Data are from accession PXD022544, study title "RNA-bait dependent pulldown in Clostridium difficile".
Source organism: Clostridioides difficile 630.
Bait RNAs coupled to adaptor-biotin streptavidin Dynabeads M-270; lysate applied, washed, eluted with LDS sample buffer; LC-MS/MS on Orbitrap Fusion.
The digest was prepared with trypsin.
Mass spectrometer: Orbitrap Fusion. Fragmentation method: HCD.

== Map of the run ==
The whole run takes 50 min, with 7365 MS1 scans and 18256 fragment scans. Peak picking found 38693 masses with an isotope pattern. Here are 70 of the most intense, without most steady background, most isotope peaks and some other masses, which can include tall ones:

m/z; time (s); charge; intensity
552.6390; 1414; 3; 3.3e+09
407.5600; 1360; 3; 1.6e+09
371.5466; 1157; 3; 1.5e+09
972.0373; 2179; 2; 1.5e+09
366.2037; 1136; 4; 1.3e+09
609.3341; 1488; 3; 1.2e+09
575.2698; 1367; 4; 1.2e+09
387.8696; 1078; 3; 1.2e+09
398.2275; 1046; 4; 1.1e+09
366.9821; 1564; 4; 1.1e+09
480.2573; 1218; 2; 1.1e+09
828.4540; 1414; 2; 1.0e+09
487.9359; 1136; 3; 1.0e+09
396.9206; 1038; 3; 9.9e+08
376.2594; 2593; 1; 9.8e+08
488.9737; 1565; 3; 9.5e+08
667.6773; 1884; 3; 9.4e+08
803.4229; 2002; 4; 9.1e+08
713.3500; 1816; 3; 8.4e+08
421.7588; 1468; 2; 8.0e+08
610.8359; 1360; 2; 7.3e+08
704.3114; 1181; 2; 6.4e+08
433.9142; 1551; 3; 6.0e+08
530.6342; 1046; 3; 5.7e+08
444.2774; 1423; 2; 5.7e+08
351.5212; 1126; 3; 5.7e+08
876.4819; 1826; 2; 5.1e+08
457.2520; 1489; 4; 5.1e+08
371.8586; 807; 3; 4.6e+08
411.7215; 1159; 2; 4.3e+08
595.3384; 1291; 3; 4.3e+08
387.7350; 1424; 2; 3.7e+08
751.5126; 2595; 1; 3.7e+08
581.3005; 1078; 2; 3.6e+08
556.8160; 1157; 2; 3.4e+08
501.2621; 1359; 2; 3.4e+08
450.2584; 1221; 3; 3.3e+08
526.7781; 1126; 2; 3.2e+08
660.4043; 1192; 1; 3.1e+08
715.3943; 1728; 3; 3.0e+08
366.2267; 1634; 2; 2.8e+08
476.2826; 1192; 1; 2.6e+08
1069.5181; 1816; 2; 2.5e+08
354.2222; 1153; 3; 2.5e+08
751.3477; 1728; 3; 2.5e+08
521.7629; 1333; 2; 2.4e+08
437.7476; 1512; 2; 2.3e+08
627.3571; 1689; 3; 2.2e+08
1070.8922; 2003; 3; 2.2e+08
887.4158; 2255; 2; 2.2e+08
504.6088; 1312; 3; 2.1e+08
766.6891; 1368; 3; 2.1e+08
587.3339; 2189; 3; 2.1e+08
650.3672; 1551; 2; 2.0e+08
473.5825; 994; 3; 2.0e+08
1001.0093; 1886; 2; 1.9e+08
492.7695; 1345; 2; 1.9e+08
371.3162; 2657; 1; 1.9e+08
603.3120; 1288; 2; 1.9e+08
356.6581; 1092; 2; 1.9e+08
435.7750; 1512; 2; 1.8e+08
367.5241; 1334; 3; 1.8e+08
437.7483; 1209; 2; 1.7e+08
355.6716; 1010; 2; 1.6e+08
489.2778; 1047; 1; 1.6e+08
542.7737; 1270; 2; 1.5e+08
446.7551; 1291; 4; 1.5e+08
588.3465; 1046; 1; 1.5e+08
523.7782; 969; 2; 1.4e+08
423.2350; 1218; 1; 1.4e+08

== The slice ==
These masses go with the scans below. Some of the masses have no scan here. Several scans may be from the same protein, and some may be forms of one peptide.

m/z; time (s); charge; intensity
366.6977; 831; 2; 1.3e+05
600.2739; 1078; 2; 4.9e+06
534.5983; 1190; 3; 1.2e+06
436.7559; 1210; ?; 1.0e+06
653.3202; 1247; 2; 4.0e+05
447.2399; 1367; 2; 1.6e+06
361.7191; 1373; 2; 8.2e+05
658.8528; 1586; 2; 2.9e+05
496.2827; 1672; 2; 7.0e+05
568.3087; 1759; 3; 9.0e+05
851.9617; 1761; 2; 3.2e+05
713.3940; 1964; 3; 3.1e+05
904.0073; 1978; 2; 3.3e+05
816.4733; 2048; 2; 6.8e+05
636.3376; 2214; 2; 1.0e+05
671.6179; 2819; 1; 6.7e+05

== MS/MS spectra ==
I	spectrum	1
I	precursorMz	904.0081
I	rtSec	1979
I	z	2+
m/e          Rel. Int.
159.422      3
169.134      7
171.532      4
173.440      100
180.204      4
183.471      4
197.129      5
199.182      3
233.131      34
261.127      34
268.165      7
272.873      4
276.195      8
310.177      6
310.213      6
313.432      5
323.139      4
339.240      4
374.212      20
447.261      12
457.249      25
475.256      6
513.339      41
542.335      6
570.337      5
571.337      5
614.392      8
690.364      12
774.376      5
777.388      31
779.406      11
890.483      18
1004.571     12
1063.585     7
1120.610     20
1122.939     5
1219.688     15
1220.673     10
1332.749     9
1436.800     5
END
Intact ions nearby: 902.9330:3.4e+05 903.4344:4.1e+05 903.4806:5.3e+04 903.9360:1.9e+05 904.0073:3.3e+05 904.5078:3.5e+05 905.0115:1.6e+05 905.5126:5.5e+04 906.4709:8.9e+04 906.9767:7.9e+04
Proposed peptide: M(+15.99)IITIVGGGSTFTPGIVK (90%)
Source protein: Glycoside hydrolase, family 4 (CD630_25090, Q182J3)
Explained peaks:
y5	513.339
y6 +T	614.392
y11	1063.585
y12 +G	1120.610
y13 +V	1219.688
y14 +I	1332.749
b2 +M(+15.99)I	261.127
b3 +I	374.212
b4 +T	475.256
b2-CH4SO	197.129
b3-CH4SO	310.213
b4-H2O	457.249
b5-H2O	570.337
a2	233.131
int PGI	268.165

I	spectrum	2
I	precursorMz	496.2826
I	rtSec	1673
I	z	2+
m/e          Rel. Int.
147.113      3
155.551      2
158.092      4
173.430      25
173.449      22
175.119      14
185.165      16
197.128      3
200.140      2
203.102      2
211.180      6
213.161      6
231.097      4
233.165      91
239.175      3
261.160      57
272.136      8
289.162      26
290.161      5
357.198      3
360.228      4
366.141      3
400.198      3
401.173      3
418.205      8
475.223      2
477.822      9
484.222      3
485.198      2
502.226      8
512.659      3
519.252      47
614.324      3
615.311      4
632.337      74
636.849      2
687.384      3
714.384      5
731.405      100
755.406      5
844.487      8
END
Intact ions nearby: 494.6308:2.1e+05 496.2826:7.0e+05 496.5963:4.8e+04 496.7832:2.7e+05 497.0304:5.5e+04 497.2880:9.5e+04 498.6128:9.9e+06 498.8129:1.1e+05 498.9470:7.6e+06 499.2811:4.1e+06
Proposed peptide: FLVITENR (99%)
Source protein: Glycoside hydrolase, family 4 (CD630_25090, Q182J3)
Explained peaks:
y1 +R	175.119
y2 +N	289.162
y3 +E	418.205
y4 +T	519.252
y5 +I	632.337
y6 +V	731.405
y7 +L	844.487
b2 +FL	261.160
b3 +V	360.228
y1-NH3	158.092
y2-NH3	272.136
y3-H2O	400.198
y4-NH3	502.226
y5-H2O	614.324
y5-NH3	615.311
y6-NH3	714.384
y6-H2O++	357.198
a2	233.165
int LV-CO	185.165
int TE-CO	203.102
int LV	213.161
int TE	231.097

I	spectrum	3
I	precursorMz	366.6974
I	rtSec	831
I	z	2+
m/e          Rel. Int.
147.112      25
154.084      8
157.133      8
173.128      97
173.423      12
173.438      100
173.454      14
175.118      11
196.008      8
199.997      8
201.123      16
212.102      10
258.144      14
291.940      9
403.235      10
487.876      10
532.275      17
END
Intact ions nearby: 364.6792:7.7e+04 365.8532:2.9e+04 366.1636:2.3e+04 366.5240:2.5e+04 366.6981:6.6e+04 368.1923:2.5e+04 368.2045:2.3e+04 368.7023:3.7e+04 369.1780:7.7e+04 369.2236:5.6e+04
Proposed peptide: SIEGAQK (75%)
Source protein: Protein translocase subunit SecA 1 (secA1, Q18CN0), if the peptide is right
Explained peaks:
y1 +K	147.112
y4 +GAQ	403.235
y5 +E	532.275
b2 +SI	201.123
y2-NH3	258.144
a2	173.128

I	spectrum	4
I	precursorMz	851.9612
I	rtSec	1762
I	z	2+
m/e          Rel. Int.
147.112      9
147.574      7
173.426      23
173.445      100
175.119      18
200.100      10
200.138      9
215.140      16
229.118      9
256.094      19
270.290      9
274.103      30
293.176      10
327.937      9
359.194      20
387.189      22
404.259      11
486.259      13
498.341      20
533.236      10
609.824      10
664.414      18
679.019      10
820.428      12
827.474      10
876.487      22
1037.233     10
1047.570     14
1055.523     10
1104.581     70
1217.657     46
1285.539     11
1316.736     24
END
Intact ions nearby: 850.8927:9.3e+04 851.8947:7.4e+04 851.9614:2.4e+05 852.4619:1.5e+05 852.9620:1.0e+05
Proposed peptide: GTDIVLGGNPDFLTKR (99%)
Source protein: Protein translocase subunit SecA 1 (secA1, Q18CN0)
Explained peaks:
y1 +R	175.119
y3 +TK	404.259
y5 +FL	664.414
y7 +PD	876.487
y9 +GN	1047.570
y10 +G	1104.581
y11 +L	1217.657
y12 +V	1316.736
b3 +GTD	274.103
b4 +I	387.189
b5 +V	486.259
b3-H2O	256.094
a4	359.194
int LT	215.140
int DI	229.118

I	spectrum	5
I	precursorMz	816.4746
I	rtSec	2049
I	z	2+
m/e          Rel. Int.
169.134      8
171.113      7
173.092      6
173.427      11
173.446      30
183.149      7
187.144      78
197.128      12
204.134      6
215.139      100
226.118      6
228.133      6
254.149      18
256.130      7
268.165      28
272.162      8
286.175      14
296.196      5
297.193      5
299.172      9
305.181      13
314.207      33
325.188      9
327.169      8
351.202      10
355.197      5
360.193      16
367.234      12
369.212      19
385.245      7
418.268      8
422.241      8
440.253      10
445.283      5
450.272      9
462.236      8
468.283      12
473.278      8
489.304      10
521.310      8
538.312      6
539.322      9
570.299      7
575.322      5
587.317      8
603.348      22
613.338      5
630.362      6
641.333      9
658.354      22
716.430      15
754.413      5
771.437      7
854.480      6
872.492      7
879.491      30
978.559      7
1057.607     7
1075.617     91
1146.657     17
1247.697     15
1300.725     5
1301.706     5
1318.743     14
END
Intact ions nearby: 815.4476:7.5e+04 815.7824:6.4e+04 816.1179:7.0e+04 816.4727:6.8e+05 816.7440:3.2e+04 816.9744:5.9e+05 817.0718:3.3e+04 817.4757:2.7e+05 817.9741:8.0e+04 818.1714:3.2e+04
Proposed peptide: TLVATAPVYLNALTGK (99%)
Source protein: Protein translocase subunit SecA 1 (secA1, Q18CN0)
Explained peaks:
y2 +GK	204.134
y3 +T	305.181
y4 +L	418.268
y5 +A	489.304
y6 +N	603.348
y7 +L	716.430
y8 +Y	879.491
y8++	440.253
y9 +V	978.559
y10 +P	1075.617
y10++	538.312
y11 +A	1146.657
y12 +T	1247.697
y13 +A	1318.743
b2 +TL	215.139
b3 +V	314.207
b4 +A	385.245
y10-H2O	1057.607
y13-H2O	1300.725
y13-NH3	1301.706
b2-H2O	197.128
b3-H2O	296.196
b4-H2O	367.234
b5-H2O	468.283
b6-H2O	539.322
a2	187.144
int VA	171.113
int AT	173.092
int LN	228.133
int VAT-H2O	254.149
int APV	268.165
int VAT	272.162
int ALT	286.175
int LNA	299.172
int PVY	360.193
int TAPV	369.212
int YLNA	462.236
int PVYL	473.278
int PVYLN	587.317
int PVYLNA	658.354

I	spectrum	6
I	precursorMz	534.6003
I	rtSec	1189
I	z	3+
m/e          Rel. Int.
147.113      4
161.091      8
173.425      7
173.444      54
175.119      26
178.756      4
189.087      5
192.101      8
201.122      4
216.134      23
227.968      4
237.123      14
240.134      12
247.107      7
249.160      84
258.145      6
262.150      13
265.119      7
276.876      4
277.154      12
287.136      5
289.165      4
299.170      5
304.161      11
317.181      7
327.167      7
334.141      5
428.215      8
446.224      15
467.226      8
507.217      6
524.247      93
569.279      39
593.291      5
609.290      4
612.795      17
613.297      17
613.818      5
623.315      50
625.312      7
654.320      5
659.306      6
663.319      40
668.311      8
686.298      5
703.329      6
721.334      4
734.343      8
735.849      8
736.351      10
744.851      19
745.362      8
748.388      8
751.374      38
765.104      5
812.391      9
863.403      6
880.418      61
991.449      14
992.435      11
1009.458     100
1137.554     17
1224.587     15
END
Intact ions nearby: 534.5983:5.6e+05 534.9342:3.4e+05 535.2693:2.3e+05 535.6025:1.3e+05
Proposed peptide: IYTSKEEQVGYER (99%)
Source protein: Protein translocase subunit SecA 1 (secA1, Q18CN0)
Explained peaks:
y1 +R	175.119
y2 +E	304.161
y3 +Y	467.226
y4 +G	524.247
y5 +V	623.315
y6 +Q	751.374
y7 +E	880.418
y8 +E	1009.458
y9 +K	1137.554
y9++	569.279
y10 +S	1224.587
y10++	612.795
y11++ +T	663.319
y12++ +Y	744.851
b2 +IY	277.154
y2-NH3	287.136
y4-NH3	507.217
y6-NH3	734.343
y8-H2O	991.449
y8-NH3	992.435
y11-H2O++	654.320
y12-H2O++	735.849
a2	249.160
int TS-CO	161.091
int TS	189.087
int SK	216.134
int YT-CO	237.123
int KE-H2O	240.134
int YT-H2O	247.107
int KE	258.145
int YT	265.119
int TSK-H2O	299.170
int TSK	317.181
int TSKE	446.224
y10++ isotope	613.297
y12-H2O++ isotope	736.351

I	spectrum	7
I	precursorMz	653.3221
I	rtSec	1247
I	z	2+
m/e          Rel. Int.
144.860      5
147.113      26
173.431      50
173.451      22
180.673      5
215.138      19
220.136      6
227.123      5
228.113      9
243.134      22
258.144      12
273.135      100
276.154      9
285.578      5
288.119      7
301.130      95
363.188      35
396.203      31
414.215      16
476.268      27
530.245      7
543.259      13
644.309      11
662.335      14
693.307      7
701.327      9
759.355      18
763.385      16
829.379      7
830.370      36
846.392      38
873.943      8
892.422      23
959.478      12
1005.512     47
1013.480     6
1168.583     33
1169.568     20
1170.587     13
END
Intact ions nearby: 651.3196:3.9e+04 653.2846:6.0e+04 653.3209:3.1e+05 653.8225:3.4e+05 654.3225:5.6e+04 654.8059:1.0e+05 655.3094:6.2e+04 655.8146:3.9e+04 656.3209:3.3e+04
Proposed peptide: HYLETGEISEK (99%)
Source protein: Glycoside hydrolase, family 4 (CD630_25090, Q182J3)
Explained peaks:
y1 +K	147.113
y2 +E	276.154
y3 +S	363.188
y4 +I	476.268
y6 +GE	662.335
y7 +T	763.385
y8 +E	892.422
y9 +L	1005.512
y10 +Y	1168.583
b2 +HY	301.130
b3 +L	414.215
b4 +E	543.259
b5 +T	644.309
b6 +G	701.327
b7 +E	830.370
y2-H2O	258.144
b3-H2O	396.203
a2	273.135
int LE-CO	215.138
int LE	243.134
int ETG	288.119

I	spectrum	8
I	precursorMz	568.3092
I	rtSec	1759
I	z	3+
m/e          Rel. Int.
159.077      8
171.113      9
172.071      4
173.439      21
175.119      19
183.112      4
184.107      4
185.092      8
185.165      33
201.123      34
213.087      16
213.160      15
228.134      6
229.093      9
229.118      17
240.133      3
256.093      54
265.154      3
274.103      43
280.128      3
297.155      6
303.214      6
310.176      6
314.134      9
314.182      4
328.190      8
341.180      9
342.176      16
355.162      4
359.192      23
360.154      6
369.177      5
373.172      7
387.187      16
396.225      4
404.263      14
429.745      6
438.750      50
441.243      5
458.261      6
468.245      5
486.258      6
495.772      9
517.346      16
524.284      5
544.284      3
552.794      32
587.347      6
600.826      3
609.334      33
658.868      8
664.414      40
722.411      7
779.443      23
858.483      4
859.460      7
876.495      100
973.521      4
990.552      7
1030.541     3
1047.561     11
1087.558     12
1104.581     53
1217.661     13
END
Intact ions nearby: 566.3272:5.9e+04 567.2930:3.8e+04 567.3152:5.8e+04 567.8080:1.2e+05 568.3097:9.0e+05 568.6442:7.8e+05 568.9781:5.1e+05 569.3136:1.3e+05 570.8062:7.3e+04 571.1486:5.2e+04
The same neutral mass as scan 4, at another charge and at about the same time. Shared peaks include scan 4's b5, y1, y3, y5, y7, y9, y10 and y11.
Proposed peptide: GTDIVLGGNPDFLTKR (99%)
Source protein: Protein translocase subunit SecA 1 (secA1, Q18CN0)
Explained peaks:
y1 +R	175.119
y2 +K	303.214
y3 +T	404.263
y4 +L	517.346
y5 +F	664.414
y6 +D	779.443
y7 +P	876.495
y7++	438.750
y8++ +N	495.772
y9 +G	1047.561
y9++	524.284
y10 +G	1104.581
y10++	552.794
y11 +L	1217.661
y11++	609.334
y12++ +V	658.868
b2 +GT	159.077
b3 +D	274.103
b4 +I	387.187
b5 +V	486.258
y7-H2O	858.483
y7-NH3	859.460
y7-H2O++	429.745
y9-NH3	1030.541
y10-NH3	1087.558
y10-NH3++	544.284
y11-NH3++	600.826
b3-H2O	256.093
b4-H2O	369.177
b5-H2O	468.245
a4	359.192
a5	458.261
int LG	171.113
int GN	172.071
int PD-CO	185.092
int IV-CO	185.165
int DI-CO	201.123
int PD	213.087
int IV	213.160
int LGG	228.134
int GGN	229.093
int DI	229.118
int DIV	328.190
int LGGN	342.176
int PDF	360.154

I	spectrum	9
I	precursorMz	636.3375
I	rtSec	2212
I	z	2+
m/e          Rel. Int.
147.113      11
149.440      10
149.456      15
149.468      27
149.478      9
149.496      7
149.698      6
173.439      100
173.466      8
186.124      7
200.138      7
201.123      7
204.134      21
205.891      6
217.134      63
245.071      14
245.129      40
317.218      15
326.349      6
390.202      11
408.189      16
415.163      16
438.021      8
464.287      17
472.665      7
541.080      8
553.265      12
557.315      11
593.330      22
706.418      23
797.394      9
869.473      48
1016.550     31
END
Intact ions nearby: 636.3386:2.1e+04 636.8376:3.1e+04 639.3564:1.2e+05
Proposed peptide: SAPFYLEFLGK (99%)
Source protein: Hydrolase, HAD superfamily, subfamily IIB (CD630_23590, Q185N0)
Explained peaks:
y1 +K	147.113
y2 +G	204.134
y3 +L	317.218
y4 +F	464.287
y5 +E	593.330
y6 +L	706.418
y7 +Y	869.473
y8 +F	1016.550
y2-H2O	186.124
int LEF	390.202
int PFY	408.189
int FYLE	553.265

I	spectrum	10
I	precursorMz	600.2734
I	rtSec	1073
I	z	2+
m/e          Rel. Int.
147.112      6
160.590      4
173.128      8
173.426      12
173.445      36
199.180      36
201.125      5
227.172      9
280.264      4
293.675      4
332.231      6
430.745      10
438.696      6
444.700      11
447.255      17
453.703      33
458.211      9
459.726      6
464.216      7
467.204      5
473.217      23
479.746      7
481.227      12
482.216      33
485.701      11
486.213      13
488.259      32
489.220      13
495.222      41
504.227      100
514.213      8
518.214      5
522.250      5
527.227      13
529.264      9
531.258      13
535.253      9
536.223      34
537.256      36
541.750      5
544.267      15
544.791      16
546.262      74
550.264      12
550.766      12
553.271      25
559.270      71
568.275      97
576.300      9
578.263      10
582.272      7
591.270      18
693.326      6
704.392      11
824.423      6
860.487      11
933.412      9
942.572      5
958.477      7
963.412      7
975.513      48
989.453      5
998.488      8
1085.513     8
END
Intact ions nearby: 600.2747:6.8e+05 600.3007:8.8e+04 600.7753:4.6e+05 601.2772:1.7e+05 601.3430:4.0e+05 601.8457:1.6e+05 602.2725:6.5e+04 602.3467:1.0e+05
Proposed peptide: no reliable match

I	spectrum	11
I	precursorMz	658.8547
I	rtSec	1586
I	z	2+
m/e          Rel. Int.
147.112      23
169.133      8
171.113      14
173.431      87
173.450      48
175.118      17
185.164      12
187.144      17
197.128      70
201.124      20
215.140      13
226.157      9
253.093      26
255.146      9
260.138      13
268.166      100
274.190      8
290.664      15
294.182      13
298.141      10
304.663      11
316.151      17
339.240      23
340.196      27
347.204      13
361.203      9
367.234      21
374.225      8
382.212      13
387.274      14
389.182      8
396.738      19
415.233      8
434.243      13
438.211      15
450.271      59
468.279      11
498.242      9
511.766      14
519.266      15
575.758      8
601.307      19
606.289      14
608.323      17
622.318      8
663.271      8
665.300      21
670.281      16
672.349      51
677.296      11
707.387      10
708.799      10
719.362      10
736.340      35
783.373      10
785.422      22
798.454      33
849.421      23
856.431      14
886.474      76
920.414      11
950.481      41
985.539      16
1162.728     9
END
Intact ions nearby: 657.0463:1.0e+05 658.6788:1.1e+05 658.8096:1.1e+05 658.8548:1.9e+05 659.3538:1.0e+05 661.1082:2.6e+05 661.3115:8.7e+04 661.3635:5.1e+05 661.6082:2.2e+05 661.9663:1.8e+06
Proposed peptide: (+26.02)-LGAVTIATNM(+15.99)AGR (90%)
Source protein: Protein translocase subunit SecA 1 (secA1, Q18CN0)
Explained peaks:
y1 +R	175.118
y6	665.300
y7 +A	736.340
y8 +I	849.421
y9 +T	950.481
b2 +(+26.02)-LG	197.128
b3 +A	268.166
b4 +V	367.234
b5 +T	468.279
y6-CH4SO	601.307
y8-CH4SO	785.422
y9-CH4SO	886.474
y10-CH4SO	985.539
b5-H2O	450.271
a2	169.133
a4	339.240

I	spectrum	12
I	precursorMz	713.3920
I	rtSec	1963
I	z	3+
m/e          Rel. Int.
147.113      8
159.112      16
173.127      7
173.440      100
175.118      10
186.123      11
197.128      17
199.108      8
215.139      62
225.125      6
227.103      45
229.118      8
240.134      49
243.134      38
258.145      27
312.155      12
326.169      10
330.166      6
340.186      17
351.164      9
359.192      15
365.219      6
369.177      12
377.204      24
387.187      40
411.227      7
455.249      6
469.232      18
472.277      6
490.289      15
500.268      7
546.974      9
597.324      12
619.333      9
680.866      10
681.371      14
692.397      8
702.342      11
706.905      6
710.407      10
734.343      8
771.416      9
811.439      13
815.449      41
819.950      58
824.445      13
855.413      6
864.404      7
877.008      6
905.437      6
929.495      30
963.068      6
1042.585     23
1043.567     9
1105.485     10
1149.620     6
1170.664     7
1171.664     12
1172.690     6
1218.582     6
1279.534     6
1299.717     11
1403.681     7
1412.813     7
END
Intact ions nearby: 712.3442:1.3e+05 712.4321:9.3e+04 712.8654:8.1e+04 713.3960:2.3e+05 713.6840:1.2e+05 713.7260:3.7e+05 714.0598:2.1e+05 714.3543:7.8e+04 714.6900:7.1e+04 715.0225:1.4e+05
Proposed peptide: GSIEIPEIEKLNPVEITEK (99%)
Source protein: Protein translocase subunit SecA 1 (secA1, Q18CN0)
Explained peaks:
y1 +K	147.113
y3 +TE	377.204
y4 +I	490.289
y5 +E	619.333
y7 +PV	815.449
y8 +N	929.495
y9 +L	1042.585
y10 +K	1170.664
y11 +E	1299.717
y12 +I	1412.813
y12++	706.905
y13++ +E	771.416
y14++ +P	819.950
b3 +GSI	258.145
b4 +E	387.187
b5 +I	500.268
b6 +P	597.324
y3-H2O	359.192
y4-H2O	472.277
y14-NH3++	811.439
b3-H2O	240.134
b4-H2O	369.177
int PV	197.128
int PE-CO	199.108
int IT	215.139
int IE-H2O	225.125
int PE	227.103
int VE	229.118
int IE	243.134
int SIE-H2O	312.155
int PVE	326.169
int SIE	330.166
int EIP	340.186
int EIPE	469.232
int PEIEKL	710.407

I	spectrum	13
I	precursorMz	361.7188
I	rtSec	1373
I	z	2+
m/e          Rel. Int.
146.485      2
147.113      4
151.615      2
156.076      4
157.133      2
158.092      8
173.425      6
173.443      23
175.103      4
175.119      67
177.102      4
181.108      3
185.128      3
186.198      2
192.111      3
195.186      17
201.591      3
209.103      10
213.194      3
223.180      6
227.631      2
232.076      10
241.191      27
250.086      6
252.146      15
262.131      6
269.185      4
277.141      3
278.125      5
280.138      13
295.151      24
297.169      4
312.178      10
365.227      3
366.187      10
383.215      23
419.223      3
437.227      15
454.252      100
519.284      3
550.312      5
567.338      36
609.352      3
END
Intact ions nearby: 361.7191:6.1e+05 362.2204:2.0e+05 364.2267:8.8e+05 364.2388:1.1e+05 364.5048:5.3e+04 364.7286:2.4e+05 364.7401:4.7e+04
Proposed peptide: no peptide assigned

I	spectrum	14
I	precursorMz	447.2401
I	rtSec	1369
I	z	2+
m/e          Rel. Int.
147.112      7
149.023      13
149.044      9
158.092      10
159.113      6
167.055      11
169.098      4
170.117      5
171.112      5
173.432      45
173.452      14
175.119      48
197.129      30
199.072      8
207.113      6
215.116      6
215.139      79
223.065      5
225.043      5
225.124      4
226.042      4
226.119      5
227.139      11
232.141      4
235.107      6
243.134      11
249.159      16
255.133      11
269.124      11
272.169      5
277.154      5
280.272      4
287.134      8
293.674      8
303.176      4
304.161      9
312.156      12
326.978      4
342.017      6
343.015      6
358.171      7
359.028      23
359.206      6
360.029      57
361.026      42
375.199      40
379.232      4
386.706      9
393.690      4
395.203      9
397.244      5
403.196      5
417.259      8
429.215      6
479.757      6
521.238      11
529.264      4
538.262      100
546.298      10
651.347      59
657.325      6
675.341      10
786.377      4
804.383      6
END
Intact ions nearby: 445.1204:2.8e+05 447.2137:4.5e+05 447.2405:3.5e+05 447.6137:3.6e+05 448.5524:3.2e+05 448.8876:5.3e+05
Proposed peptide: EIIYAER (98%)
Source protein: Protein translocase subunit SecA 1 (secA1, Q18CN0)
Explained peaks:
y1 +R	175.119
y2 +E	304.161
y3 +A	375.199
y4 +Y	538.262
y5 +I	651.347
b2 +EI	243.134
y1-NH3	158.092
y2-NH3	287.134
y3-NH3	358.171
y4-NH3	521.238
b2-H2O	225.124
a2	215.139
int YA-CO	207.113
int YA	235.107
int IY-CO	249.159
int IY	277.154

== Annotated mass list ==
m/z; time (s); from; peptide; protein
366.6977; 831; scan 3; SIEGAQK (uncertain); secA1, if the peptide is right
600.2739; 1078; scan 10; unknown; -
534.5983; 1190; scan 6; IYTSKEEQVGYER; secA1
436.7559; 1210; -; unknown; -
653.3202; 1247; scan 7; HYLETGEISEK; Glycoside hydrolase, family 4 (Q182J3)
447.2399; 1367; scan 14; EIIYAER; secA1
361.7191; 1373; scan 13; unknown; -
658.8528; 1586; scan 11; (+26.02)-LGAVTIATNM(+15.99)AGR; secA1
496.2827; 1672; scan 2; FLVITENR; Glycoside hydrolase, family 4 (Q182J3)
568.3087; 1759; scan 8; GTDIVLGGNPDFLTKR; secA1
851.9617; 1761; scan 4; GTDIVLGGNPDFLTKR; secA1
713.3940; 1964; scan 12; GSIEIPEIEKLNPVEITEK; secA1
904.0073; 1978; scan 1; M(+15.99)IITIVGGGSTFTPGIVK; Glycoside hydrolase, family 4 (Q182J3)
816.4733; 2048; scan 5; TLVATAPVYLNALTGK; secA1
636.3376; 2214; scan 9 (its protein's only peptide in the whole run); SAPFYLEFLGK; Hydrolase, HAD superfamily, subfamily IIB (Q185N0) (rests on one peptide)
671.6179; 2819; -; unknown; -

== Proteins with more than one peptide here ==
- Scans 1, 2 and 7: 3 peptides of Glycoside hydrolase, family 4 (CD630_25090, Q182J3). These scans cover residues 1-18, 311-321 and 347-354 of its 450 residues.
- Scans 4, 5, 6, 8, 11, 12 and 14: 6 peptides of Protein translocase subunit SecA 1 (secA1, Q18CN0). These scans cover residues 107-122, 476-504, 668-674, 725-743 and 751-763 of its 891 residues. Scan 3 may belong here too.